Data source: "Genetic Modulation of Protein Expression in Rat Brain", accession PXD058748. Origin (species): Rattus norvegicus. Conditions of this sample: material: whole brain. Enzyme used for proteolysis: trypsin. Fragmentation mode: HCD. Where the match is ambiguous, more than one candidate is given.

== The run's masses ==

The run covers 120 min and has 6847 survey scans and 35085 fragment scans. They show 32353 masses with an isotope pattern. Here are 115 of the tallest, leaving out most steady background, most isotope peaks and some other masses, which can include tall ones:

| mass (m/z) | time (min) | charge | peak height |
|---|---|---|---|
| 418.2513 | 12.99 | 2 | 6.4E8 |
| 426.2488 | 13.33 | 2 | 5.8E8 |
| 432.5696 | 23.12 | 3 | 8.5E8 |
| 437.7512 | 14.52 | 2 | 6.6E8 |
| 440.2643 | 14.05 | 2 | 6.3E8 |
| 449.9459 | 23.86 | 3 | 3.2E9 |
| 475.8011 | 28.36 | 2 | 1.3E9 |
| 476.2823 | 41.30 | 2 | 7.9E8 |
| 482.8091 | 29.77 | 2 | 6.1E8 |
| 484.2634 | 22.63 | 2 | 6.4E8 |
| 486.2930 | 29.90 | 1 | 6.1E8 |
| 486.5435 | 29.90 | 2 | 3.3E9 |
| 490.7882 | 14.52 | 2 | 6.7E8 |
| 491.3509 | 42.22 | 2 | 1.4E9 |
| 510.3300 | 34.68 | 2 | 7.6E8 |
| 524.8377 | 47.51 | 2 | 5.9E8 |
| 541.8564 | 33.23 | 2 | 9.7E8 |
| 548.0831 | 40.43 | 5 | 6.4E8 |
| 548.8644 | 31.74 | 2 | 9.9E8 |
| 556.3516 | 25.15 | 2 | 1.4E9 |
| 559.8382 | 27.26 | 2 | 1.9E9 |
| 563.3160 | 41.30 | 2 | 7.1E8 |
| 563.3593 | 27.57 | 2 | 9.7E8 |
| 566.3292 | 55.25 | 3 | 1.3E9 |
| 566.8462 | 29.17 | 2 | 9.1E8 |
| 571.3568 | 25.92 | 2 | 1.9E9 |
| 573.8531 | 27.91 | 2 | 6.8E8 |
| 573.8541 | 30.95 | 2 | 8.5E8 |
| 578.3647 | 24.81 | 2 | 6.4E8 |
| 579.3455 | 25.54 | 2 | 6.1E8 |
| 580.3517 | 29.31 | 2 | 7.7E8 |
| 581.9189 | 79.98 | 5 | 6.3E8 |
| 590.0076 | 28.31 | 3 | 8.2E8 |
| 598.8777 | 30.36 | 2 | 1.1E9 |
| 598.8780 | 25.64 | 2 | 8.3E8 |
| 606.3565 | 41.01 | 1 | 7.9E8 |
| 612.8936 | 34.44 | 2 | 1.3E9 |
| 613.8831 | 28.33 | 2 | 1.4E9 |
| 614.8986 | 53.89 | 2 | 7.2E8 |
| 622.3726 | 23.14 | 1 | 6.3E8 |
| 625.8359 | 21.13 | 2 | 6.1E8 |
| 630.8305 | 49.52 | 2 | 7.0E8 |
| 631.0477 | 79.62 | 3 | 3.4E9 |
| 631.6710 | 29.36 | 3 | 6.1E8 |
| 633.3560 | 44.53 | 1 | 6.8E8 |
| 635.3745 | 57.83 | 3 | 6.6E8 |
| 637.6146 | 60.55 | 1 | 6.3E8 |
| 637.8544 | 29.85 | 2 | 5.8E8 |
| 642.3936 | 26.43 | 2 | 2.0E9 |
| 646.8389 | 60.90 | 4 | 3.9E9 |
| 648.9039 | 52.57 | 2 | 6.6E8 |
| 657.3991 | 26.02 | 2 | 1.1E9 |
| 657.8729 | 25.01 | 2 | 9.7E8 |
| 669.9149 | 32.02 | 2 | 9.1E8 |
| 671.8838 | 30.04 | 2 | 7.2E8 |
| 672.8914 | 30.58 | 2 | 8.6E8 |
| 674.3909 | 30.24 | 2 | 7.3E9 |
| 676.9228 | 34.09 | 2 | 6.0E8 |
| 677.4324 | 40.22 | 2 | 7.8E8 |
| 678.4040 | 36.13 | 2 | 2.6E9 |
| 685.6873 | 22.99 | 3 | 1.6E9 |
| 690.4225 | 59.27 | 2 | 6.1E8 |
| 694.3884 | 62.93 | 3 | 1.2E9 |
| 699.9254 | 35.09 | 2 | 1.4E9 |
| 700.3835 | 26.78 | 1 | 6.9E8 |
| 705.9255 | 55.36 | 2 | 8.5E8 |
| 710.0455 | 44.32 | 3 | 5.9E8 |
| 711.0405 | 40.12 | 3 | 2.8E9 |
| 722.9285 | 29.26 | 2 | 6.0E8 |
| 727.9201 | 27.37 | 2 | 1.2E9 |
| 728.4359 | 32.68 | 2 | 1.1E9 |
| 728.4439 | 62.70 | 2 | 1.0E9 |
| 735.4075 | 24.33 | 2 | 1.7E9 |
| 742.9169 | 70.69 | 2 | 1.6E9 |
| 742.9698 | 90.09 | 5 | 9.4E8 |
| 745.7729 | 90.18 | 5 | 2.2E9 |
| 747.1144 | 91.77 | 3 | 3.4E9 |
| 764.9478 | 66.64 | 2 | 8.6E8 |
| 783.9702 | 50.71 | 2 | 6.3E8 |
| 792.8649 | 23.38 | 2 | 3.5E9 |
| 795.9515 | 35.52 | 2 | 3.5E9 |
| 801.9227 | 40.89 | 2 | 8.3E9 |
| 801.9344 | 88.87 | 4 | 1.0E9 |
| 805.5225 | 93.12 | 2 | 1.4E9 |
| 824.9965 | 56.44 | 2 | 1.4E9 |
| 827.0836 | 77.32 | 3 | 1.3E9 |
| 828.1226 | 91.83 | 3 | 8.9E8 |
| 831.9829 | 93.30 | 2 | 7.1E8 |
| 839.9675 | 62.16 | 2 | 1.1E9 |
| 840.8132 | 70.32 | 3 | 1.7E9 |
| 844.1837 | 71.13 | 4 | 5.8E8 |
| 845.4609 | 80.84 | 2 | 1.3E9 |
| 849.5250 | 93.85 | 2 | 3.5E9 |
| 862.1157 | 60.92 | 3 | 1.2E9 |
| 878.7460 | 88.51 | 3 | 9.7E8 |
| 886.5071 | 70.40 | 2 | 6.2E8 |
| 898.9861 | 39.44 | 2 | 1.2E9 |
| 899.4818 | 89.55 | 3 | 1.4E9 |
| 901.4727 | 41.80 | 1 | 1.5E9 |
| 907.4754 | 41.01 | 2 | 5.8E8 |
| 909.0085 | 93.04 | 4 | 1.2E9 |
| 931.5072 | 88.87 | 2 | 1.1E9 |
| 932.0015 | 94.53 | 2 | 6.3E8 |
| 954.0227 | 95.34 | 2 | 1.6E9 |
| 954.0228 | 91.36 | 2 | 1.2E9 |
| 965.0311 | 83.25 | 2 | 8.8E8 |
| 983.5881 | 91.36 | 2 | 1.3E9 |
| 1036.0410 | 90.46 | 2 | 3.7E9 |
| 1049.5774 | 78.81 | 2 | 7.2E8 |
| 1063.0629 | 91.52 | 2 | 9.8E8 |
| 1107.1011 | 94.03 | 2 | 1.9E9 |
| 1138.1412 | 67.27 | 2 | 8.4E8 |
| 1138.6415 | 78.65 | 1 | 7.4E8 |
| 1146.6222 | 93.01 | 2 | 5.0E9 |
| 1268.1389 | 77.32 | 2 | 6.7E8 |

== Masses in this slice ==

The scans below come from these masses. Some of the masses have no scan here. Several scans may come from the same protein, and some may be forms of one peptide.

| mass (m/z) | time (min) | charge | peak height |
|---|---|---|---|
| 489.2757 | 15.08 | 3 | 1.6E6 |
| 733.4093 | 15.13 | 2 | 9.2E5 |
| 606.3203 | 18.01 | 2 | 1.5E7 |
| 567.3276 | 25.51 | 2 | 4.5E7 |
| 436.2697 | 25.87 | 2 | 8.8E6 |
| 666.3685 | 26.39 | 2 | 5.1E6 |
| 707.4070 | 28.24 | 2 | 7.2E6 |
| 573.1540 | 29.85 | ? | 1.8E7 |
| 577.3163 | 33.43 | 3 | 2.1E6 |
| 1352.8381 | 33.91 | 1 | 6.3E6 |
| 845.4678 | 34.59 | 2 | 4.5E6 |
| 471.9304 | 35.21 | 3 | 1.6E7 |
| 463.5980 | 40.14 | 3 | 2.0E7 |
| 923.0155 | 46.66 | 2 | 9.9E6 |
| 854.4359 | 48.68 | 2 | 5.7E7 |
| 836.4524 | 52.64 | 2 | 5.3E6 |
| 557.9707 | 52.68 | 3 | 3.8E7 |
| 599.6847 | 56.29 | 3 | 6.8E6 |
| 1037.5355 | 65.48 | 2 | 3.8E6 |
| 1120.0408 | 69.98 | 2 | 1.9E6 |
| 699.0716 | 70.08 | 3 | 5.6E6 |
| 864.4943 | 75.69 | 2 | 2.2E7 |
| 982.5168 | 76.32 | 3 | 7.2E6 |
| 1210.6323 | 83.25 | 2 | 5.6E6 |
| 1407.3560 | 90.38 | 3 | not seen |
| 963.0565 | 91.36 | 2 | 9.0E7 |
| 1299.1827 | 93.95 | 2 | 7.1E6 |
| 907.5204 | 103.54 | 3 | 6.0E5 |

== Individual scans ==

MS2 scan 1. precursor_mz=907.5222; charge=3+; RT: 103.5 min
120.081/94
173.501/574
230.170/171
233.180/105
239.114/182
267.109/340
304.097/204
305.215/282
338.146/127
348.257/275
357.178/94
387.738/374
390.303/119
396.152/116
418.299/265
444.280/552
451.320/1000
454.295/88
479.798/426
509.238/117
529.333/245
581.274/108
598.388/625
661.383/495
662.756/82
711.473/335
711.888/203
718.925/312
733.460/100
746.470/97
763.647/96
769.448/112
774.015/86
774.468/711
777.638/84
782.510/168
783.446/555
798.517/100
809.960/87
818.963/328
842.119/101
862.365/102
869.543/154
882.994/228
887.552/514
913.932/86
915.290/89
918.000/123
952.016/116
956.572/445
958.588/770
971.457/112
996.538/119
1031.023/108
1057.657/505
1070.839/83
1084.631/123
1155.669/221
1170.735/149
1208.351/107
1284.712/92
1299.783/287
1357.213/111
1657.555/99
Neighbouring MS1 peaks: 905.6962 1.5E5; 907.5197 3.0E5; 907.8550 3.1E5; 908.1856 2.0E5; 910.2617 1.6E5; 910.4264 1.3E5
Sequence: (tmtpro)-INEILAVLEHEAQSSALFK(tmtpro)
Conf.: very strong
From: Spectrin repeat containing nuclear envelope protein 1 (Syne1, A0ABK0LEP2)
Fragment annotation:
m/z 120.081: imm. F
m/z 239.114: int EH-CO
m/z 267.109: int EH
m/z 305.215: whole tag
m/z 338.146: int HEA
m/z 357.178: int NEI
m/z 390.303: a1
m/z 396.152: int EHE
m/z 418.299: b1
m/z 451.320: y1
m/z 509.238: int LEHE
m/z 598.388: y2
m/z 661.383: b3
m/z 711.473: y3
m/z 718.925: b10++
m/z 746.470: a4
m/z 774.468: b4
m/z 782.510: y4
m/z 783.446: b11++
m/z 809.960: b12-H2O++
m/z 818.963: b12++
m/z 869.543: y5
m/z 882.994: b13++
m/z 887.552: b5
m/z 918.000: b14-NH3++
m/z 956.572: y6
m/z 958.588: b6
m/z 996.538: b16-H2O++
m/z 1057.657: b7
m/z 1084.631: y7
m/z 1155.669: y8
m/z 1170.735: b8
m/z 1284.712: y9
m/z 1299.783: b9

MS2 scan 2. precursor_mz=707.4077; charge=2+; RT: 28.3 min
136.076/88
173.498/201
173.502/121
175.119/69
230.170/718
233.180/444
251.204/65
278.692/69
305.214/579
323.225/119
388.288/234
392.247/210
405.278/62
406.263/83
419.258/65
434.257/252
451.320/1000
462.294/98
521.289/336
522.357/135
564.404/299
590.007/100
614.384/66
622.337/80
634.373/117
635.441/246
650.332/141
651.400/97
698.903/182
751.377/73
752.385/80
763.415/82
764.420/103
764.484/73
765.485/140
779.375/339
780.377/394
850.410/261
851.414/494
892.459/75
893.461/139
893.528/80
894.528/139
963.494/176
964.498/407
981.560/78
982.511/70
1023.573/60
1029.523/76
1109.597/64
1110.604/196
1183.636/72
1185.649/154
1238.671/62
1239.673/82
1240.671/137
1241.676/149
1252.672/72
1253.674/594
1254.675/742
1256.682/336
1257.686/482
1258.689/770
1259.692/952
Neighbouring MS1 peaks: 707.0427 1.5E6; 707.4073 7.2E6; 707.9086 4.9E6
Sequence: (tmtpro)-SEEEALK(tmtpro)
Conf.: very strong
From: Phosphatidylinositol 4,5-bisphosphate 3-kinase catalytic subunit beta isoform (Pik3cb, Q9Z1L0)
Fragment annotation:
m/z 305.214: whole tag
m/z 392.247: b1
m/z 451.320: y1
m/z 521.289: b2
m/z 564.404: y2
m/z 622.337: a3
m/z 635.441: y3
m/z 650.332: b3
m/z 751.377: a4
m/z 764.484: y4
m/z 779.375: b4
m/z 850.410: b5
m/z 893.528: y5
m/z 963.494: b6

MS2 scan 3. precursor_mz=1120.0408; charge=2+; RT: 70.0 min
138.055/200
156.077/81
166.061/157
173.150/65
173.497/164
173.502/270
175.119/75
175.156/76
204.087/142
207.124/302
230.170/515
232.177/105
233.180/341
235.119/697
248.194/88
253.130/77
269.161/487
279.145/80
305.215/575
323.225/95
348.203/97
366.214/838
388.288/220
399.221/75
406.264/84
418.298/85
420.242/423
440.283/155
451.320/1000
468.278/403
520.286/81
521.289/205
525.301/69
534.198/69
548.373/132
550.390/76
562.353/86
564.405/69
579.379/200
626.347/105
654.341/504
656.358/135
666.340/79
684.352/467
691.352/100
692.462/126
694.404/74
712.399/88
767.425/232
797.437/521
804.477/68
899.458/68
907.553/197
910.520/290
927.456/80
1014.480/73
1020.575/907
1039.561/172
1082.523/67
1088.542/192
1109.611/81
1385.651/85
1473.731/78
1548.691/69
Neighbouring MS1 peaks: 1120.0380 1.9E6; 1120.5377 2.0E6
Sequence: (tmtpro)-DTYIIEC(cam)EGVGM(ox)ANPHL
Conf.: very strong
From: RNA 3'-terminal phosphate cyclase (Rtca, A0A8I6AF49)
Fragment annotation:
m/z 269.161: y2
m/z 305.215: whole tag
m/z 348.203: y3-H2O
m/z 366.214: y3
m/z 420.242: b1
m/z 521.289: b2
m/z 656.358: a3
m/z 666.340: b3-H2O
m/z 684.352: b3
m/z 691.352: y7-CH4SO
m/z 797.437: b4
m/z 910.520: b5
m/z 1039.561: b6
m/z 1385.651: b9
Looks chimeric with: (tmtpro)-YGEIC(cam)GFSDTNLQK(tmtpro) [z=2] - y1 451.320, b2 525.301, y2 579.379, b3 654.341, y3 692.462, b4 767.425, y5 907.553, b5 927.456, y7 1109.611, y10 1473.731, b11 1548.691

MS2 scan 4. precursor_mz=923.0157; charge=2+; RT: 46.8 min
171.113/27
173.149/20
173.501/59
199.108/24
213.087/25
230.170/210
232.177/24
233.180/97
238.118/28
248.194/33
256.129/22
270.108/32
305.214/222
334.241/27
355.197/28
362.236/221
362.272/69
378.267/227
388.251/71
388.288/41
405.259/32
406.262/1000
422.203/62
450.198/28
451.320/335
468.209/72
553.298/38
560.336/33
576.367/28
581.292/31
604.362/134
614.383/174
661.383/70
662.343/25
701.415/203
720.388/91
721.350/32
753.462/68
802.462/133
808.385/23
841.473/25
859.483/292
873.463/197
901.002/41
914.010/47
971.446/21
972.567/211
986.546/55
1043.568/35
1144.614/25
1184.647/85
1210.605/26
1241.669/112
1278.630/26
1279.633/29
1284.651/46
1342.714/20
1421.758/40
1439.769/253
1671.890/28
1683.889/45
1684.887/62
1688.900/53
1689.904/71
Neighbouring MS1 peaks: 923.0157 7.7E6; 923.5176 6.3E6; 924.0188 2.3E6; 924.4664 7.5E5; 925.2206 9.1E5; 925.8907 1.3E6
Sequence: (tmtpro)-TPTGPDLGTSYK(tmtpro)
Conf.: very strong
From: Spectrin repeat containing nuclear envelope protein 1 (Syne1, A0ABK0LEP2)
Fragment annotation:
m/z 171.113: int LG
m/z 199.108: int PT
m/z 213.087: int PD
m/z 238.118: int PTG-H2O
m/z 256.129: int PTG
m/z 270.108: int GPD
m/z 305.214: whole tag
m/z 378.267: a1
m/z 406.262: b1
m/z 451.320: y1
m/z 468.209: int PTGPD
m/z 576.367: a3
m/z 581.292: int PTGPDL
m/z 604.362: b3
m/z 614.383: y2
m/z 661.383: b4
m/z 701.415: y3
m/z 720.388: y11++
m/z 802.462: y4
m/z 841.473: y5-H2O
m/z 859.483: y5
m/z 873.463: b6
m/z 914.010: parent-H2O++
m/z 972.567: y6
m/z 986.546: b7
m/z 1043.568: b8
m/z 1144.614: b9
m/z 1184.647: y8
m/z 1241.669: y9
m/z 1342.714: y10
m/z 1421.758: y11-H2O
m/z 1439.769: y11

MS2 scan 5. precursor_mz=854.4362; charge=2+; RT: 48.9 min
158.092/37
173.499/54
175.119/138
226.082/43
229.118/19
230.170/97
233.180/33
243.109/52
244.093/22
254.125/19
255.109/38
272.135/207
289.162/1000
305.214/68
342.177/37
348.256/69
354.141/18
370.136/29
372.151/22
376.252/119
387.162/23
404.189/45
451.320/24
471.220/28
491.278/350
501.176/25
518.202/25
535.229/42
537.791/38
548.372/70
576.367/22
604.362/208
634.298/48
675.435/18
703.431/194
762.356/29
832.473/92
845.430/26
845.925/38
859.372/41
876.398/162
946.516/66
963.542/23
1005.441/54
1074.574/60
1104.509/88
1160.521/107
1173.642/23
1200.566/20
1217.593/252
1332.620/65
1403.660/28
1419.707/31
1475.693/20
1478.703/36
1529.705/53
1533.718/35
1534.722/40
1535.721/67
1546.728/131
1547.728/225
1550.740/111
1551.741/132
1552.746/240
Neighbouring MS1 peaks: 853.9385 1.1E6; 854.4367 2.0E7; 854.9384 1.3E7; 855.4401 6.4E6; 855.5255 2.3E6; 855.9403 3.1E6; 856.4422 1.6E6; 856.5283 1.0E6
Sequence: (tmtpro)-ADIVENQVMDNR
Conf.: very strong
From: Glutathione S-transferase Mu 1 (Gstm1, P04905)
Fragment annotation:
m/z 158.092: y1-NH3
m/z 175.119: y1
m/z 226.082: int EN-H2O
m/z 229.118: int DI
m/z 243.109: int NQ
m/z 244.093: int EN
m/z 272.135: y2-NH3
m/z 289.162: y2
m/z 305.214: whole tag
m/z 342.177: int NQV
m/z 348.256: a1
m/z 354.141: int ENQ-H2O
m/z 372.151: int ENQ
m/z 376.252: b1
m/z 387.162: y3-NH3
m/z 404.189: y3
m/z 471.220: int VENQ
m/z 491.278: b2
m/z 518.202: y4-NH3
m/z 535.229: y4
m/z 576.367: a3
m/z 604.362: b3
m/z 634.298: y5
m/z 675.435: a4
m/z 703.431: b4
m/z 762.356: y6
m/z 832.473: b5
m/z 845.430: parent-H2O++
m/z 845.925: parent-NH3++
m/z 859.372: y7-NH3
m/z 876.398: y7
m/z 946.516: b6
m/z 1005.441: y8
m/z 1074.574: b7
m/z 1104.509: y9
m/z 1173.642: b8
m/z 1200.566: y10-NH3
m/z 1217.593: y10
m/z 1332.620: y11
m/z 1419.707: b10

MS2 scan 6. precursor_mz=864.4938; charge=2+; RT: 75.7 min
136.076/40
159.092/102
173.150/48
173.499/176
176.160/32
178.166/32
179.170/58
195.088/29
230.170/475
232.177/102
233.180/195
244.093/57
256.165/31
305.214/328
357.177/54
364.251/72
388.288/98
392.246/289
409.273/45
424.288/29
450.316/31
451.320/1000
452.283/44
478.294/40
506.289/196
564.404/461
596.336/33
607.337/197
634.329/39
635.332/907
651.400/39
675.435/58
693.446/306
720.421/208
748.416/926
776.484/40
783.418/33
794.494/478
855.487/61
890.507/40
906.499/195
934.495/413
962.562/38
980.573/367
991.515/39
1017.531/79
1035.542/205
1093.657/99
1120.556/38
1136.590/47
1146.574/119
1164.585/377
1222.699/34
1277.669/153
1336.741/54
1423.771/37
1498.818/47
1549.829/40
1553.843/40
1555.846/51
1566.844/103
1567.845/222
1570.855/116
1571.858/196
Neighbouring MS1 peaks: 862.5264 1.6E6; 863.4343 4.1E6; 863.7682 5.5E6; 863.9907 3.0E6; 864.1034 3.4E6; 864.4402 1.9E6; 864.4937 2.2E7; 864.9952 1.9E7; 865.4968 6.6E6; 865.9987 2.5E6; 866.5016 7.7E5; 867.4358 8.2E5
Sequence: (tmtpro)-SNELWTEIK(tmtpro)
Conf.: very strong
From: Exportin-2 (Cse1l, A0ABK0L107)
Fragment annotation:
m/z 159.092: imm. W
m/z 244.093: int NE
m/z 305.214: whole tag
m/z 357.177: int NEL
m/z 364.251: a1
m/z 392.246: b1
m/z 451.320: y1
m/z 478.294: a2
m/z 506.289: b2
m/z 564.404: y2
m/z 607.337: a3
m/z 635.332: b3
m/z 675.435: y3-H2O
m/z 693.446: y3
m/z 720.421: a4
m/z 748.416: b4
m/z 776.484: y4-H2O
m/z 794.494: y4
m/z 855.487: parent-H2O++
m/z 906.499: a5
m/z 934.495: b5
m/z 962.562: y5-H2O
m/z 980.573: y5
m/z 1017.531: b6-H2O
m/z 1035.542: b6
m/z 1093.657: y6
m/z 1136.590: a7
m/z 1146.574: b7-H2O
m/z 1164.585: b7
m/z 1222.699: y7
m/z 1277.669: b8
m/z 1336.741: y8

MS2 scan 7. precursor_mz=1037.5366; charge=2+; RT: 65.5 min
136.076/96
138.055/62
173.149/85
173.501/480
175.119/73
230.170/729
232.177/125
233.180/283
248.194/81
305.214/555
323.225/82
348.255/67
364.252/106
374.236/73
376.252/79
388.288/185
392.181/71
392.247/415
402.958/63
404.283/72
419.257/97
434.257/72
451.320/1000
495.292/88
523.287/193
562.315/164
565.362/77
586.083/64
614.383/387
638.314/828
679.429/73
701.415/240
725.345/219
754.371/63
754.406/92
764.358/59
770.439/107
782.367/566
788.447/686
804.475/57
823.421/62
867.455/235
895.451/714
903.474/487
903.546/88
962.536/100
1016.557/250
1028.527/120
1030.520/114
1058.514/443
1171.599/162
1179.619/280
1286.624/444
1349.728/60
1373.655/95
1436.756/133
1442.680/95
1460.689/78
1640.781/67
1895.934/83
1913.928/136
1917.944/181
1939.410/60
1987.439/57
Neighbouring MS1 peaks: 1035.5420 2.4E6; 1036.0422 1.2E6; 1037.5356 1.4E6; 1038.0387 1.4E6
Sequence: (tmtpro)-SMDSGIYLDSSYK(tmtpro)
Conf.: very strong
From: Caspase-3 (Casp3, P55213)
Fragment annotation:
m/z 136.076: imm. Y
m/z 305.214: whole tag
m/z 364.252: a1
m/z 392.181: int YLD
m/z 392.247: b1
m/z 451.320: y1
m/z 495.292: a2
m/z 523.287: b2
m/z 614.383: y2
m/z 638.314: b3
m/z 701.415: y3
m/z 725.345: b4
m/z 754.371: a5
m/z 764.358: b5-H2O
m/z 770.439: y4-H2O
m/z 782.367: b5
m/z 788.447: y4
m/z 867.455: a6
m/z 895.451: b6
m/z 903.474: y5
m/z 1016.557: y6
m/z 1028.527: parent-H2O++
m/z 1030.520: a7
m/z 1058.514: b7
m/z 1171.599: b8
m/z 1179.619: y7
m/z 1286.624: b9
m/z 1349.728: y9
m/z 1373.655: b10
m/z 1436.756: y10
m/z 1442.680: b11-H2O
m/z 1460.689: b11

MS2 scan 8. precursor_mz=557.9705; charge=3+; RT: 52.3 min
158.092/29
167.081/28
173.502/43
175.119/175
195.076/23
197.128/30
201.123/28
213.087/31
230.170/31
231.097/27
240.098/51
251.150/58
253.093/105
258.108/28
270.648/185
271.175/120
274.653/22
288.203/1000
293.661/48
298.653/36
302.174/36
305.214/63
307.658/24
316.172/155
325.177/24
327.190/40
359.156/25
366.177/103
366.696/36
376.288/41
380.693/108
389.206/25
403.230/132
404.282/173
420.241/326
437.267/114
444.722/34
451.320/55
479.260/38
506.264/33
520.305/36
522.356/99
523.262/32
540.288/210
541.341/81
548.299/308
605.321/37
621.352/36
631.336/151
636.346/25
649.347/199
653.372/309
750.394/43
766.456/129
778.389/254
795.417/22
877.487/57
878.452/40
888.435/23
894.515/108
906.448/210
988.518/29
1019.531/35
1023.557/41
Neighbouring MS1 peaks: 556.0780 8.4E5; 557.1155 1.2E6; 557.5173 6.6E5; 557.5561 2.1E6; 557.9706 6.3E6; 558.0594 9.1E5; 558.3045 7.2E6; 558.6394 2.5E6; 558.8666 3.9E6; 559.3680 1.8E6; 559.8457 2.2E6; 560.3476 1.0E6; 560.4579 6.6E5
Sequence: (tmtpro)-DQTEQILHDIR
Conf.: very strong
From: Trifunctional purine biosynthetic protein adenosine-3 (Gart, A6JLG8)
Fragment annotation:
m/z 158.092: y1-NH3
m/z 175.119: y1
m/z 213.087: int TE-H2O
m/z 231.097: int TE
m/z 240.098: int EQ-H2O
m/z 251.150: int LH
m/z 253.093: int HD
m/z 258.108: int EQ
m/z 270.648: y4++
m/z 271.175: y2-NH3
m/z 288.203: y2
m/z 305.214: whole tag
m/z 327.190: y5++
m/z 359.156: int QTE
m/z 366.177: int LHD
m/z 403.230: y3
m/z 420.241: b1
m/z 479.260: int ILHD
m/z 520.305: a2
m/z 523.262: y4-NH3
m/z 540.288: y4
m/z 548.299: b2
m/z 621.352: a3
m/z 631.336: b3-H2O
m/z 636.346: y5-NH3
m/z 649.347: b3
m/z 653.372: y5
m/z 750.394: a4
m/z 766.456: y6
m/z 778.389: b4
m/z 877.487: y7-NH3
m/z 878.452: a5
m/z 888.435: b5-H2O
m/z 894.515: y7
m/z 906.448: b5
m/z 1019.531: b6
m/z 1023.557: y8

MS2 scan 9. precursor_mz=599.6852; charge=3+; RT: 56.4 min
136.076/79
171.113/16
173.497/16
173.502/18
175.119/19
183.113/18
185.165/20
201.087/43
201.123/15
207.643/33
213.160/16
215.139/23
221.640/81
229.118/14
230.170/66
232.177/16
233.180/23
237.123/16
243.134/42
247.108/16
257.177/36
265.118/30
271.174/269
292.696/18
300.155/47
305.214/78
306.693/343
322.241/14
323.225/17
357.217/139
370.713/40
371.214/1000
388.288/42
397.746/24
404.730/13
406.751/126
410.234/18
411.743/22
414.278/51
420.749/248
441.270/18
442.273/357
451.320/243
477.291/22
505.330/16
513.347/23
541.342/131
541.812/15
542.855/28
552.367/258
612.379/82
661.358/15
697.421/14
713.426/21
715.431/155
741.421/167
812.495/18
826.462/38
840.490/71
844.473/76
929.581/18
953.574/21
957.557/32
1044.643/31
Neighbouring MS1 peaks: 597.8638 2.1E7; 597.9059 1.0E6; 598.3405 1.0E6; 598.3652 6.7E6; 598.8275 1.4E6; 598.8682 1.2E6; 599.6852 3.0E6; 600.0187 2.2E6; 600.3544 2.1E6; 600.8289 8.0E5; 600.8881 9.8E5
Sequence: (tmtpro)-HVAEVLEYTK(tmtpro)
Conf.: very strong
From: Eukaryotic translation initiation factor 2 subunit 1 (Eif2s1, P68101)
Fragment annotation:
m/z 136.076: imm. Y
m/z 171.113: int VA
m/z 185.165: int VL-CO
m/z 201.087: int AE
m/z 201.123: int EV-CO
m/z 213.160: int VL
m/z 215.139: int LE-CO
m/z 221.640: b1++
m/z 229.118: int EV
m/z 237.123: int YT-CO
m/z 243.134: int LE
m/z 247.108: int YT-H2O
m/z 265.118: int YT
m/z 271.174: b2++
m/z 300.155: int VAE
m/z 305.214: whole tag
m/z 306.693: b3++
m/z 371.214: b4++
m/z 411.743: b5-H2O++
m/z 414.278: a1
m/z 420.749: b5++
m/z 442.273: b1
m/z 451.320: y1
m/z 477.291: b6++
m/z 513.347: a2
m/z 541.342: b2
m/z 541.812: b7++
m/z 552.367: y2
m/z 612.379: b3
m/z 697.421: y3-H2O
m/z 713.426: a4
m/z 715.431: y3
m/z 741.421: b4
m/z 812.495: a5
m/z 826.462: y4-H2O
m/z 840.490: b5
m/z 844.473: y4
m/z 953.574: b6
m/z 957.557: y5

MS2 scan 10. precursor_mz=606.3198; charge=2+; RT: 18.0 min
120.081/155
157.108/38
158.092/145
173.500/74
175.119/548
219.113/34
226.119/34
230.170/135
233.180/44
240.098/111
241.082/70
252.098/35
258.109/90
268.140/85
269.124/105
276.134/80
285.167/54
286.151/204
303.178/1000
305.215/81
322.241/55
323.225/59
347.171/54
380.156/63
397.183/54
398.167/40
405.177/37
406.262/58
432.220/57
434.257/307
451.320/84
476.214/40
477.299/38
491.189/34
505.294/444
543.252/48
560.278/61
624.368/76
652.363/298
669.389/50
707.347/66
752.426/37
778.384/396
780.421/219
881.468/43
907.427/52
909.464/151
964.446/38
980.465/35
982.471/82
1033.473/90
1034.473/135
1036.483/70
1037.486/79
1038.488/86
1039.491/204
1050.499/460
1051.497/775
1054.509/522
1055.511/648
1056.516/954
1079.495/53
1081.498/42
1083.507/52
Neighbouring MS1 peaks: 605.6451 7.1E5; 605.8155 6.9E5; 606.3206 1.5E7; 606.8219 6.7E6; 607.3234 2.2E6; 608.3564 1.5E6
Sequence: (tmtpro)-EAFQEQR
Conf.: very strong
From: Spectrin repeat containing nuclear envelope protein 1 (Syne1, A0ABK0LEP2)
Fragment annotation:
m/z 120.081: imm. F
m/z 157.108: y1-H2O
m/z 158.092: y1-NH3
m/z 175.119: y1
m/z 219.113: int AF
m/z 240.098: int QE-H2O
m/z 258.109: int QE
m/z 276.134: int FQ
m/z 285.167: y2-H2O
m/z 286.151: y2-NH3
m/z 303.178: y2
m/z 305.215: whole tag
m/z 347.171: int AFQ
m/z 405.177: int FQE
m/z 406.262: a1
m/z 432.220: y3
m/z 434.257: b1
m/z 476.214: int AFQE
m/z 477.299: a2
m/z 505.294: b2
m/z 543.252: y4-NH3
m/z 560.278: y4
m/z 624.368: a3
m/z 652.363: b3
m/z 707.347: y5
m/z 752.426: a4
m/z 778.384: y6
m/z 780.421: b4
m/z 881.468: a5
m/z 909.464: b5

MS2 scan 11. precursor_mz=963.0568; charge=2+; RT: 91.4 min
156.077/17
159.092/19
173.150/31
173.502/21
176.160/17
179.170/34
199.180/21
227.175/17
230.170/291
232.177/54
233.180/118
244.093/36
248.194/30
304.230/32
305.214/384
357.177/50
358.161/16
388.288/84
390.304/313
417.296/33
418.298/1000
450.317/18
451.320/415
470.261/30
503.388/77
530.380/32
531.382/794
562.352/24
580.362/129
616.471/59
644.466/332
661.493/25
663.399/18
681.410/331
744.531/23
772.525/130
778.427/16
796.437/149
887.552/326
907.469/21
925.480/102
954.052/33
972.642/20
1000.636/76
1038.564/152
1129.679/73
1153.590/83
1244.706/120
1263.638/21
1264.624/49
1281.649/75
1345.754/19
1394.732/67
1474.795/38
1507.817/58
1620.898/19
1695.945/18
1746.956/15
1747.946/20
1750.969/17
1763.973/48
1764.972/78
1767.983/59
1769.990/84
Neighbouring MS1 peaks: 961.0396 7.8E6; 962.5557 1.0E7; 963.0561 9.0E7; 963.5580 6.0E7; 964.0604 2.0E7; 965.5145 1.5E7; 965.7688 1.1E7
Sequence: (tmtpro)-LLIQDLEDTEK(tmtpro)
Conf.: very strong
From: Spectrin repeat containing nuclear envelope protein 1 (Syne1, A0ABK0LEP2)
Fragment annotation:
m/z 199.180: int LI-CO
m/z 227.175: int LI
m/z 244.093: int QD
m/z 305.214: whole tag
m/z 357.177: int IQD
m/z 358.161: int DLE
m/z 390.304: a1
m/z 418.298: b1
m/z 451.320: y1
m/z 470.261: int LIQD
m/z 503.388: a2
m/z 531.382: b2
m/z 562.352: y2-H2O
m/z 580.362: y2
m/z 616.471: a3
m/z 644.466: b3
m/z 663.399: y3-H2O
m/z 681.410: y3
m/z 744.531: a4
m/z 772.525: b4
m/z 778.427: y4-H2O
m/z 796.437: y4
m/z 887.552: b5
m/z 907.469: y5-H2O
m/z 925.480: y5
m/z 954.052: parent-H2O++
m/z 972.642: a6
m/z 1000.636: b6
m/z 1038.564: y6
m/z 1129.679: b7
m/z 1153.590: y7
m/z 1244.706: b8
m/z 1263.638: y8-H2O
m/z 1264.624: y8-NH3
m/z 1281.649: y8
m/z 1345.754: b9
m/z 1394.732: y9
m/z 1474.795: b10
m/z 1507.817: y10

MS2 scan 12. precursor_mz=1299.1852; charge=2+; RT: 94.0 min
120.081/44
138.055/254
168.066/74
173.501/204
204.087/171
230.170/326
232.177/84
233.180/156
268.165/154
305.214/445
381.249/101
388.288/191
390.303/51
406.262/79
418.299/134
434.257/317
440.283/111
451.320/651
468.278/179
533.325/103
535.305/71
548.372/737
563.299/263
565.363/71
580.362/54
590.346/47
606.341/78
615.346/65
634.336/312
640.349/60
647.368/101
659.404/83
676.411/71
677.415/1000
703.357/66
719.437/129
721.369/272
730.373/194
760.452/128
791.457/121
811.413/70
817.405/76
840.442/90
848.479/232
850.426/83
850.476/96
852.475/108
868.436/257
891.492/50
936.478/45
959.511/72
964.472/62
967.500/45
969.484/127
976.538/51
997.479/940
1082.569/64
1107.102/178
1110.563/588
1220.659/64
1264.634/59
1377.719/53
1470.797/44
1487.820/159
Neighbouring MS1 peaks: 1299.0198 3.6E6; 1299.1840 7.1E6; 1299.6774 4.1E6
Sequence: (tmtpro)-EEASFELPGLLMQGNPEK(tmtpro)
Conf.: strong
From: Rab11 family-interacting protein 2 (Rab11fip2, A0A8I6A8W0)
Fragment annotation:
m/z 120.081: imm. F
m/z 268.165: int LPG
m/z 305.214: whole tag
m/z 381.249: int LPGL
m/z 406.262: a1
m/z 434.257: b1
m/z 451.320: y1
m/z 535.305: a2
m/z 563.299: b2
m/z 580.362: y2
m/z 606.341: a3
m/z 634.336: b3
m/z 640.349: int PGLLMQ
m/z 659.404: y3-H2O
m/z 677.415: y3
m/z 703.357: b4-H2O
m/z 721.369: b4
m/z 791.457: y4
m/z 840.442: a5
m/z 848.479: y5
m/z 850.426: b5-H2O
m/z 868.436: b5
m/z 959.511: y6-NH3
m/z 969.484: a6
m/z 976.538: y6
m/z 997.479: b6
m/z 1082.569: y17++
m/z 1110.563: b7
m/z 1220.659: y8
m/z 1264.634: b9
m/z 1377.719: b10
m/z 1470.797: y11-NH3
m/z 1487.820: y11

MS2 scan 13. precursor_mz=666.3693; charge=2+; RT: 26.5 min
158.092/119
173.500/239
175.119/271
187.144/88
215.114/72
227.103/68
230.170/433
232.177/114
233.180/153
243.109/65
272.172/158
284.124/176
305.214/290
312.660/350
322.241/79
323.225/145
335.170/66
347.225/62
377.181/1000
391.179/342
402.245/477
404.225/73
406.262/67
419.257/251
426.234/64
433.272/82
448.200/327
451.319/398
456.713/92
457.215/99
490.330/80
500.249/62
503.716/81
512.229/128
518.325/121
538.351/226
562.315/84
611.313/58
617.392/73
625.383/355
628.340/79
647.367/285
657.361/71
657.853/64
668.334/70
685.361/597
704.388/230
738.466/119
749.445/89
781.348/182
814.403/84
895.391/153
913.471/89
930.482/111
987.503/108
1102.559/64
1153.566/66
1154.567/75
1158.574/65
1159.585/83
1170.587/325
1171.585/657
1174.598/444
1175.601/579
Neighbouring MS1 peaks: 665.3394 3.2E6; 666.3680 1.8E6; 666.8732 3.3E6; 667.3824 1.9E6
Sequence: (tmtpro)-NVEGPEGLGR
Conf.: strong
From: Rap guanine nucleotide exchange factor like 1 (Rapgefl1, A0A8J8XFA0)
Fragment annotation:
m/z 158.092: y1-NH3
m/z 175.119: y1
m/z 215.114: y2-NH3
m/z 284.124: int EGP
m/z 305.214: whole tag
m/z 402.245: y4
m/z 419.257: b1
m/z 490.330: a2
m/z 518.325: b2
m/z 611.313: y6-NH3
m/z 628.340: y6
m/z 647.367: b3
m/z 657.361: parent-H2O++
m/z 657.853: parent-NH3++
m/z 668.334: y7-NH3
m/z 685.361: y7
m/z 704.388: b4
m/z 814.403: y8
m/z 913.471: y9
m/z 930.482: b6
m/z 987.503: b7

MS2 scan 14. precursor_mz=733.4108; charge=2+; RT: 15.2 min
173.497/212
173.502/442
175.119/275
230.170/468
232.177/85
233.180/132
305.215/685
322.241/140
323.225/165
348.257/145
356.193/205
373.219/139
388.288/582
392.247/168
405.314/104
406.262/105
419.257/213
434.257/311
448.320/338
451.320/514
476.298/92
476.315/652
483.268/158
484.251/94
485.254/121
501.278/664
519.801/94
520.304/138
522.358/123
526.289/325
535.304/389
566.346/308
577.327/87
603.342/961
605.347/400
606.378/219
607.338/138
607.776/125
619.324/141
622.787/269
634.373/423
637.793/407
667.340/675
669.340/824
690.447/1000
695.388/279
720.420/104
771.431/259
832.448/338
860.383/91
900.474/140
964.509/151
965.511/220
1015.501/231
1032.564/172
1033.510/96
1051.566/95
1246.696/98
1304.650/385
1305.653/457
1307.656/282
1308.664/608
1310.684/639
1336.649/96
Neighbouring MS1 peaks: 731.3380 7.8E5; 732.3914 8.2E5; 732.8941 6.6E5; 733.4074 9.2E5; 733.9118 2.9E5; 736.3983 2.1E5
Sequence: (tmtpro)-ETVHEDK(tmtpro)
Conf.: very strong
From: MIA SH3 domain ER export factor 3 (Mia3, A0ABK0LMS4)
Fragment annotation:
m/z 305.215: whole tag
m/z 406.262: a1
m/z 434.257: b1
m/z 451.320: y1
m/z 535.304: b2
m/z 566.346: y2
m/z 606.378: a3
m/z 634.373: b3
m/z 695.388: y3
m/z 771.431: b4
m/z 832.448: y4
m/z 900.474: b5
m/z 1015.501: b6
m/z 1032.564: y6
Looks chimeric with: (tmtpro)-SQSLQDQPTR [z=2] - y1 175.119, y3 373.219, y4 501.278, b2 520.304, b3 607.338, b4 720.420

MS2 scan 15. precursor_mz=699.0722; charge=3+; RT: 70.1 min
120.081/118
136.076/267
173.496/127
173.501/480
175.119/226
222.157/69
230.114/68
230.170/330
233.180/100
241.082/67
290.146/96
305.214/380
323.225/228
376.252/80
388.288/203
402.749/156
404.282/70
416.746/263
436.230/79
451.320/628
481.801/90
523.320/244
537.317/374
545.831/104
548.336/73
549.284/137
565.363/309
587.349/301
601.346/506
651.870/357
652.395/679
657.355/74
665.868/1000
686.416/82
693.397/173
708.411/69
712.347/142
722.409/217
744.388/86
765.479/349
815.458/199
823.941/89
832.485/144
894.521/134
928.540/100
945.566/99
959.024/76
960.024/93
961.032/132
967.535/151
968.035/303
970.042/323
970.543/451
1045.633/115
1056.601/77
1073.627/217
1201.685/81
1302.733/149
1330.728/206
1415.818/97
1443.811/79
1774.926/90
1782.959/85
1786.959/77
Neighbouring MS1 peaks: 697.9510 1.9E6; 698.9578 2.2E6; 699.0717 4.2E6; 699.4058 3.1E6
Sequence: (tmtpro)-RLEELQQELSNK(tmtpro)
Conf.: very strong
From: Leucine rich repeat containing 45 (Lrrc45, A0A0G2K878)
Fragment annotation:
m/z 305.214: whole tag
m/z 416.746: b4++
m/z 451.320: y1
m/z 537.317: b6++
m/z 548.336: y2-NH3
m/z 565.363: y2
m/z 601.346: b7++
m/z 652.395: y3
m/z 657.355: b8-NH3++
m/z 665.868: b8++
m/z 686.416: b3-NH3
m/z 693.397: parent-NH3+++
m/z 722.409: b9++
m/z 765.479: y4
m/z 815.458: b4-NH3
m/z 832.485: b4
m/z 894.521: y5
m/z 928.540: b5-NH3
m/z 945.566: b5
m/z 1045.633: a6
m/z 1056.601: b6-NH3
m/z 1073.627: b6
m/z 1201.685: b7
m/z 1302.733: a8
m/z 1330.728: b8
m/z 1415.818: a9
m/z 1443.811: b9

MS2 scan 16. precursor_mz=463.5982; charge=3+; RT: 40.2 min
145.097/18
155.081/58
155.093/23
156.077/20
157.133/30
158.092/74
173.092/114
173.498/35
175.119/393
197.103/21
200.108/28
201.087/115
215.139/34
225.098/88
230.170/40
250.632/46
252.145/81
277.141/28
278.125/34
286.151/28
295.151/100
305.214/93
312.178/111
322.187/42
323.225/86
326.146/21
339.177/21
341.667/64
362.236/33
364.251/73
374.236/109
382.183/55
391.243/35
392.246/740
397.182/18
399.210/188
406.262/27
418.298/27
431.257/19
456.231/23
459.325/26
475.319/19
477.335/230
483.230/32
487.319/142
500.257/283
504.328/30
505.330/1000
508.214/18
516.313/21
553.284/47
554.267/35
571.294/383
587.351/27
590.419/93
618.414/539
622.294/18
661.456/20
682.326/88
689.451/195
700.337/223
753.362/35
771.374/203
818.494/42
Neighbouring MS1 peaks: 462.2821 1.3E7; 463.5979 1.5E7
Sequence: (tmtpro)-SLLAEATSHR
Conf.: very strong
From: Spectrin repeat containing nuclear envelope protein 1 (Syne1, A0ABK0LEP2)
Fragment annotation:
m/z 145.097: int AT-CO
m/z 155.081: int AT-H2O
m/z 158.092: y1-NH3
m/z 173.092: int AT
m/z 175.119: y1
m/z 197.103: int SH-CO
m/z 200.108: y3++
m/z 201.087: int AE
m/z 225.098: int SH
m/z 250.632: y4++
m/z 286.151: y5++
m/z 295.151: y2-NH3
m/z 305.214: whole tag
m/z 312.178: y2
m/z 326.146: int TSH
m/z 341.667: y6-H2O++
m/z 364.251: a1
m/z 382.183: y3-NH3
m/z 392.246: b1
m/z 397.182: int ATSH
m/z 399.210: y3
m/z 477.335: a2
m/z 483.230: y4-NH3
m/z 487.319: b2-H2O
m/z 500.257: y4
m/z 505.330: b2
m/z 553.284: y5-H2O
m/z 554.267: y5-NH3
m/z 571.294: y5
m/z 590.419: a3
m/z 618.414: b3
m/z 661.456: a4
m/z 682.326: y6-H2O
m/z 689.451: b4
m/z 700.337: y6
m/z 753.362: y7-H2O
m/z 771.374: y7
m/z 818.494: b5

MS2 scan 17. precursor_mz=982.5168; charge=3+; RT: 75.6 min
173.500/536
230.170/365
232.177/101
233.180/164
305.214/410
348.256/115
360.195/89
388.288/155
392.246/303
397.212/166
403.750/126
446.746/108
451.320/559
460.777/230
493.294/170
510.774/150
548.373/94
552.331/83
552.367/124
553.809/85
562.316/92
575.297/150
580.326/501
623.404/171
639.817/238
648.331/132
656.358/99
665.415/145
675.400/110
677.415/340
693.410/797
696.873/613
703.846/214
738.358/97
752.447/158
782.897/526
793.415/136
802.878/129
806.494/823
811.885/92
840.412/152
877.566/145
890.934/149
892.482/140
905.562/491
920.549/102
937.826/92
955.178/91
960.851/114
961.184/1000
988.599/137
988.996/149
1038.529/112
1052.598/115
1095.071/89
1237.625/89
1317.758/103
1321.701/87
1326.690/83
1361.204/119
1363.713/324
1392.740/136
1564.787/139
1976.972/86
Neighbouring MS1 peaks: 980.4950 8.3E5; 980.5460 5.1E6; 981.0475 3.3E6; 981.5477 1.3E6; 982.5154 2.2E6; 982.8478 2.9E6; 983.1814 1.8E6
Sequence: (tmtpro)-STSILVM(ox)LTDGDANTGESRPEK(tmtpro)
Conf.: very strong
From: Inter-alpha-trypsin inhibitor heavy chain H3 (Itih3, Q63416)
Fragment annotation:
m/z 305.214: whole tag
m/z 360.195: int LVM(ox)
m/z 392.246: b1
m/z 451.320: y1
m/z 460.777: y5++
m/z 493.294: b2
m/z 552.331: a3
m/z 553.809: y7++
m/z 562.316: b3-H2O
m/z 580.326: b3
m/z 665.415: a4
m/z 675.400: b4-H2O
m/z 677.415: y3
m/z 693.410: b4
m/z 696.873: y10++
m/z 782.897: y12++
m/z 806.494: b5
m/z 840.412: y13++
m/z 877.566: a6
m/z 890.934: y14++
m/z 905.562: b6
m/z 920.549: y5
m/z 961.184: parent-CH4SO+++
m/z 988.599: b7-CH4SO
m/z 1052.598: b7
m/z 1317.758: b10-CH4SO
m/z 1321.701: y9
m/z 1392.740: y10
m/z 1564.787: y12
m/z 1976.972: y16-CH4SO

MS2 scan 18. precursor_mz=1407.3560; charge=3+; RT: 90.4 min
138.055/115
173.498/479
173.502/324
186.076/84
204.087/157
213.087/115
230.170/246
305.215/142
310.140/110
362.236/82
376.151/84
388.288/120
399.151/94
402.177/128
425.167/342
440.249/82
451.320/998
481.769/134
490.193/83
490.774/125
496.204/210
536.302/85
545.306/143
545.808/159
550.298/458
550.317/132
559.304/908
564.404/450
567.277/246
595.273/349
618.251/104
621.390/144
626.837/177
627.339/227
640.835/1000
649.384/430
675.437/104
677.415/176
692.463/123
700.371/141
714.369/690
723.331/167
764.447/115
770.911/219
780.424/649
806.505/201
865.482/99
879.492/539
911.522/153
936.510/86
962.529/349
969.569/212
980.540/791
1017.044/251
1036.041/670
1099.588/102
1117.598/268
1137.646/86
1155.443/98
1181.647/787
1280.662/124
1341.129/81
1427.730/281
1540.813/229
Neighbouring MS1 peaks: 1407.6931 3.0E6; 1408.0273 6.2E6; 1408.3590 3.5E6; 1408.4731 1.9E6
Sequence: (tmtpro)-GTSVMVTHYFLPPDDAVQSDDDSGTVPDYNQLK(tmtpro)
Conf.: very strong
From: Host cell factor 1 (Hcfc1, D3ZN95)
Fragment annotation:
m/z 213.087: int PD
m/z 305.215: whole tag
m/z 310.140: int PPD
m/z 362.236: b1
m/z 376.151: int PDY
m/z 399.151: int PDDA
m/z 402.177: int THY
m/z 425.167: int PPDD
m/z 451.320: y1
m/z 490.193: int PDYN
m/z 496.204: int PPDDA
m/z 550.298: b8-H2O++
m/z 550.317: b3
m/z 559.304: b8++
m/z 564.404: y2
m/z 595.273: int PPDDAV
m/z 618.251: int PDYNQ
m/z 621.390: a4
m/z 640.835: b9++
m/z 649.384: b4
m/z 675.437: y3-NH3
m/z 692.463: y3
m/z 714.369: b10++
m/z 770.911: b11++
m/z 780.424: b5
m/z 806.505: y4
m/z 879.492: b6
m/z 962.529: b7-H2O
m/z 969.569: y5
m/z 980.540: b7
m/z 1099.588: b8-H2O
m/z 1117.598: b8
m/z 1181.647: y7
m/z 1280.662: b9
m/z 1427.730: b10
m/z 1540.813: b11

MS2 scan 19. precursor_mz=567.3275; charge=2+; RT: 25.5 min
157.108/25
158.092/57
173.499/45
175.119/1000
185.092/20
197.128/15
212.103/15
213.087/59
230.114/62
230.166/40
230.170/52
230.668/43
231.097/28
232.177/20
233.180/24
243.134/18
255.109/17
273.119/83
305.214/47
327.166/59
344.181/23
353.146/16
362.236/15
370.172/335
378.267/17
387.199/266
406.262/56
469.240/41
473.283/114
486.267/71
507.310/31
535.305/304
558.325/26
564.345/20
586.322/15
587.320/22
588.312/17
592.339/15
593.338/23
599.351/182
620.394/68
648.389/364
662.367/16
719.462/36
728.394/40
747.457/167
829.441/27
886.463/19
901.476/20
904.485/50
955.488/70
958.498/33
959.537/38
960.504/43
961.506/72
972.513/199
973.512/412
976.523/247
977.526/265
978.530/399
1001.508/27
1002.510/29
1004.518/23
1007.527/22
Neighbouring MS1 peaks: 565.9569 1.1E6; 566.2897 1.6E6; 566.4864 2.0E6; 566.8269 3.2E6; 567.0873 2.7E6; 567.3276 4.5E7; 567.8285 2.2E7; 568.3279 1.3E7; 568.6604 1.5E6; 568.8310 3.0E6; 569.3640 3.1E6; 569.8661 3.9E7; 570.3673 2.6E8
Sequence: (tmtpro)-TEIVPDR
Conf.: very strong
From: Ethanolamine-phosphate cytidylyltransferase (Pcyt2, O88637)
Fragment annotation:
m/z 157.108: y1-H2O
m/z 158.092: y1-NH3
m/z 175.119: y1
m/z 185.092: int PD-CO
m/z 197.128: int VP
m/z 213.087: int PD
m/z 243.134: int EI
m/z 273.119: y2-NH3
m/z 305.214: whole tag
m/z 370.172: y3-NH3
m/z 378.267: a1
m/z 387.199: y3
m/z 406.262: b1
m/z 469.240: y4-NH3
m/z 486.267: y4
m/z 507.310: a2
m/z 535.305: b2
m/z 558.325: parent-H2O++
m/z 599.351: y5
m/z 620.394: a3
m/z 648.389: b3
m/z 719.462: a4
m/z 728.394: y6
m/z 747.457: b4
m/z 959.537: b6

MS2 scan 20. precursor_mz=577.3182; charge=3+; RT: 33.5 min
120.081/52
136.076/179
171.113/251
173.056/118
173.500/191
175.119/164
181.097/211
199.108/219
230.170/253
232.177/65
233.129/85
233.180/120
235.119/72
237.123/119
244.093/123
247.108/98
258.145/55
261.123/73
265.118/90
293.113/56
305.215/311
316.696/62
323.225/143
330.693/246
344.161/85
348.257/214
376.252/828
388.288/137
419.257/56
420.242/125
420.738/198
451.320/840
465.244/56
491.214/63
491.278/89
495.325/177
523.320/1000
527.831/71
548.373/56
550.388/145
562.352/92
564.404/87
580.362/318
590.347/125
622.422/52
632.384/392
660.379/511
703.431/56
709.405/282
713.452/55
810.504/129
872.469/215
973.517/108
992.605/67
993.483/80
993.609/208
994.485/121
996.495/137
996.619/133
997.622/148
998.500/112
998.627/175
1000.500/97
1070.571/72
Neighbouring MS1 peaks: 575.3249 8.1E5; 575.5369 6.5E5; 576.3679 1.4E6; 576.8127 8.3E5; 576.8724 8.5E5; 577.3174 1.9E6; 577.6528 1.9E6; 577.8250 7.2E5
Sequence: (tmtpro)-AFHPTYEEK(tmtpro)
Conf.: very strong
From: Golgi resident protein GCP60 (Acbd3, A6JGH4)
Fragment annotation:
m/z 120.081: imm. F
m/z 136.076: imm. Y
m/z 171.113: int PT-CO
m/z 181.097: int PT-H2O
m/z 199.108: int PT
m/z 235.119: int HP
m/z 237.123: int TY-CO
m/z 247.108: int TY-H2O
m/z 265.118: int TY
m/z 293.113: int YE
m/z 305.215: whole tag
m/z 330.693: b3++
m/z 348.257: a1
m/z 376.252: b1
m/z 420.738: b5-H2O++
m/z 451.320: y1
m/z 491.214: int PTYE
m/z 495.325: a2
m/z 523.320: b2
m/z 562.352: y2-H2O
m/z 580.362: y2
m/z 632.384: a3
m/z 660.379: b3
m/z 709.405: y3
m/z 872.469: y4
m/z 973.517: y5
m/z 1070.571: y6

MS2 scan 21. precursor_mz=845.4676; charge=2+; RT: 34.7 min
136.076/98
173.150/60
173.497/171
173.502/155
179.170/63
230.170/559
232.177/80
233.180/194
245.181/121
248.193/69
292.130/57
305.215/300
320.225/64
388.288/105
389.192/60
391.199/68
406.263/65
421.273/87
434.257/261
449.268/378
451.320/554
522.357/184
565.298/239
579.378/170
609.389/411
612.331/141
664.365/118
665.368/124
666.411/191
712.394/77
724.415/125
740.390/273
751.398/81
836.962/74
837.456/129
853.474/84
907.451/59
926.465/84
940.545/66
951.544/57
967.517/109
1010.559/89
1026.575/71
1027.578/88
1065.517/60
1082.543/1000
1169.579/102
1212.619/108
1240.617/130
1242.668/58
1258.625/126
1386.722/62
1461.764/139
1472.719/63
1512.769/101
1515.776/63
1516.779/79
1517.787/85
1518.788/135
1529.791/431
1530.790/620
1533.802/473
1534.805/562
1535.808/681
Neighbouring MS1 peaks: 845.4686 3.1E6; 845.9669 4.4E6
Sequence: (tmtpro)-EMVSSSVSGAK(tmtpro)
Conf.: very strong
From: Perilipin (Plin3, A0A8I6A147)
Fragment annotation:
m/z 305.215: whole tag
m/z 406.263: a1
m/z 434.257: b1
m/z 451.320: y1
m/z 522.357: y2
m/z 565.298: b2
m/z 579.378: y3
m/z 664.365: b3
m/z 666.411: y4
m/z 751.398: b4
m/z 836.962: parent-NH3++
m/z 907.451: b6-H2O
m/z 1026.575: y8
m/z 1027.578: y8 M+1

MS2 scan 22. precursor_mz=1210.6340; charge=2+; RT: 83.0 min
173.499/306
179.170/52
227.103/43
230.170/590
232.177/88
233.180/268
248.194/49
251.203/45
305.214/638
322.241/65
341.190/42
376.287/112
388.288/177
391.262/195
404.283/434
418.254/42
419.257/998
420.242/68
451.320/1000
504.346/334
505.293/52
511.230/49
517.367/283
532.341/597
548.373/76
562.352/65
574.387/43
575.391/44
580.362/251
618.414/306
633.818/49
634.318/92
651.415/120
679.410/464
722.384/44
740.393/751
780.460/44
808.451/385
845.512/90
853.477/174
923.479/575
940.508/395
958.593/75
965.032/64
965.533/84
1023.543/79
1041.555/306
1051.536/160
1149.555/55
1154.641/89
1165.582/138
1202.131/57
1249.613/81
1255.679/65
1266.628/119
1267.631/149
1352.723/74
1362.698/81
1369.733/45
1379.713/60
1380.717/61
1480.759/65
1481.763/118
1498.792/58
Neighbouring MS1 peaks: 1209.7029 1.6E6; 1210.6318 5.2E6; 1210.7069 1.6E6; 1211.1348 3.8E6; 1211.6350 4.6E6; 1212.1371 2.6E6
Sequence: (tmtpro)-NLFEDQNTLTSIC(cam)EK(tmtpro)
Conf.: very strong
From: Exportin-2 (Cse1l, A0ABK0L107)
Fragment annotation:
m/z 305.214: whole tag
m/z 391.262: a1
m/z 419.257: b1
m/z 451.320: y1
m/z 504.346: a2
m/z 532.341: b2
m/z 562.352: y2-H2O
m/z 580.362: y2
m/z 651.415: a3
m/z 679.410: b3
m/z 722.384: y3-H2O
m/z 740.393: y3
m/z 780.460: a4
m/z 808.451: b4
m/z 853.477: y4
m/z 923.479: b5
m/z 940.508: y5
m/z 1023.543: y6-H2O
m/z 1041.555: y6
m/z 1051.536: b6
m/z 1154.641: y7
m/z 1165.582: b7
m/z 1202.131: parent-NH3++
m/z 1255.679: y8
m/z 1266.628: b8
m/z 1267.631: b8 M+1
m/z 1369.733: y9
m/z 1379.713: b9
m/z 1380.717: b9 M+1
m/z 1480.759: b10

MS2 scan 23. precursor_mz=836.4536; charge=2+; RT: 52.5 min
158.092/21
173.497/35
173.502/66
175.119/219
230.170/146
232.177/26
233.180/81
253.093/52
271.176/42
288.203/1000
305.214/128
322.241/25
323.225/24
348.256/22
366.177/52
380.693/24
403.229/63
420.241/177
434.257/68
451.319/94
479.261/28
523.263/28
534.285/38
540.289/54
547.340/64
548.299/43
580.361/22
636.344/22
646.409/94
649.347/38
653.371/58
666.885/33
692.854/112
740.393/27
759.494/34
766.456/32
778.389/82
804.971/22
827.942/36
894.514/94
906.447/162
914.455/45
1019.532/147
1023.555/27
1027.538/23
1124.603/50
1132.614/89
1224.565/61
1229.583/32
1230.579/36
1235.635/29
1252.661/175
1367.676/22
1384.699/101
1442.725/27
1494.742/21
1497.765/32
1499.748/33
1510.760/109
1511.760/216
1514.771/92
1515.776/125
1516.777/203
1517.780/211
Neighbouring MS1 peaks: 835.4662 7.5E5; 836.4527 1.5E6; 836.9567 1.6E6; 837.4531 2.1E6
The same neutral mass as scan 8, in a different charge state and at about the same time. Recurring here: scan 8's y1, y2, y3, y4, y5, y6, y7 and y8.
Sequence: (tmtpro)-DQTEQILHDIR
Conf.: very strong
From: Trifunctional purine biosynthetic protein adenosine-3 (Gart, A6JLG8)
Fragment annotation:
m/z 158.092: y1-NH3
m/z 175.119: y1
m/z 253.093: int HD
m/z 271.176: y2-NH3
m/z 288.203: y2
m/z 305.214: whole tag
m/z 366.177: int LHD
m/z 403.229: y3
m/z 420.241: b1
m/z 479.261: int ILHD
m/z 523.263: y4-NH3
m/z 540.289: y4
m/z 548.299: b2
m/z 636.344: y5-NH3
m/z 649.347: b3
m/z 653.371: y5
m/z 692.854: b9++
m/z 740.393: b10-H2O++
m/z 766.456: y6
m/z 778.389: b4
m/z 827.942: parent-NH3++
m/z 894.514: y7
m/z 906.447: b5
m/z 1019.532: b6
m/z 1023.555: y8
m/z 1124.603: y9
m/z 1132.614: b7
m/z 1235.635: y10-NH3
m/z 1252.661: y10
m/z 1367.676: b9-NH3
m/z 1384.699: b9

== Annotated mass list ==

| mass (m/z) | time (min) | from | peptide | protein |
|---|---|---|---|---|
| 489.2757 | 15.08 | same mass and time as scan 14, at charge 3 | (tmtpro)-ETVHEDK(tmtpro) | Mia3 |
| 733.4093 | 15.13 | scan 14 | (tmtpro)-ETVHEDK(tmtpro) | Mia3 |
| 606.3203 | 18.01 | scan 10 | (tmtpro)-EAFQEQR | Syne1 |
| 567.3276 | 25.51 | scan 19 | (tmtpro)-TEIVPDR | Pcyt2 |
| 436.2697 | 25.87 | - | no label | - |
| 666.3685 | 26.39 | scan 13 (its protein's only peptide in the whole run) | (tmtpro)-NVEGPEGLGR | Rapgefl1 (rests on one peptide) |
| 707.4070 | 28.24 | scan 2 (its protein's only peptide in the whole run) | (tmtpro)-SEEEALK(tmtpro) | Pik3cb (rests on one peptide) |
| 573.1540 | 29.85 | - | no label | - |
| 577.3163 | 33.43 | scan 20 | (tmtpro)-AFHPTYEEK(tmtpro) | Acbd3 |
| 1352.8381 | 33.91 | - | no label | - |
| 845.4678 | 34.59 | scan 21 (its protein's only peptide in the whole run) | (tmtpro)-EMVSSSVSGAK(tmtpro) | Plin3 (rests on one peptide) |
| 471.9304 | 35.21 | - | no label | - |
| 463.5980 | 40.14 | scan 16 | (tmtpro)-SLLAEATSHR | Syne1 |
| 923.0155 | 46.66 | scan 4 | (tmtpro)-TPTGPDLGTSYK(tmtpro) | Syne1 |
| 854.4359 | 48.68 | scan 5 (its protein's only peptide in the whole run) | (tmtpro)-ADIVENQVMDNR | Gstm1 (rests on one peptide) |
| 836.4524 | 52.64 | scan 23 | (tmtpro)-DQTEQILHDIR | Gart |
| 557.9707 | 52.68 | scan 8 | (tmtpro)-DQTEQILHDIR | Gart |
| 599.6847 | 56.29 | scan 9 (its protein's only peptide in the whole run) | (tmtpro)-HVAEVLEYTK(tmtpro) | Eif2s1 (rests on one peptide) |
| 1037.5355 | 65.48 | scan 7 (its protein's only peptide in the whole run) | (tmtpro)-SMDSGIYLDSSYK(tmtpro) | Casp3 (rests on one peptide) |
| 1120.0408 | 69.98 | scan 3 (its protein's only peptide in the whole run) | (tmtpro)-DTYIIEC(cam)EGVGM(ox)ANPHL | Rtca (rests on one peptide) |
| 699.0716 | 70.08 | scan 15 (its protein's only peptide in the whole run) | (tmtpro)-RLEELQQELSNK(tmtpro) | Lrrc45 (rests on one peptide) |
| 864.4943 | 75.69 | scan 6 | (tmtpro)-SNELWTEIK(tmtpro) | Cse1l |
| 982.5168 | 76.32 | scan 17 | (tmtpro)-STSILVM(ox)LTDGDANTGESRPEK(tmtpro) | Itih3 |
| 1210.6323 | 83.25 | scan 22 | (tmtpro)-NLFEDQNTLTSIC(cam)EK(tmtpro) | Cse1l |
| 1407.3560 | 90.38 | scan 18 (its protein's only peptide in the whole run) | (tmtpro)-GTSVMVTHYFLPPDDAVQSDDDSGTVPDYNQLK(tmtpro) | Hcfc1 (rests on one peptide) |
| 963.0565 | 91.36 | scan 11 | (tmtpro)-LLIQDLEDTEK(tmtpro) | Syne1 |
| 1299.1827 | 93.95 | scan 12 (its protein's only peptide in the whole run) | (tmtpro)-EEASFELPGLLMQGNPEK(tmtpro) | Rab11fip2 (rests on one peptide) |
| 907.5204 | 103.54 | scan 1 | (tmtpro)-INEILAVLEHEAQSSALFK(tmtpro) | Syne1 |

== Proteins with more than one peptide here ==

- Scans 1, 4, 10, 11 and 16: 5 peptides of Spectrin repeat containing nuclear envelope protein 1 (Syne1, A0ABK0LEP2). These scans cover residues 734-744, 824-842, 1969-1975, 5350-5359 and 8384-8395 of its 8820 residues.
- Scans 6 and 22: 2 peptides of Exportin-2 (Cse1l, A0ABK0L107). These scans cover residues 166-174 and 332-346 of its 978 residues.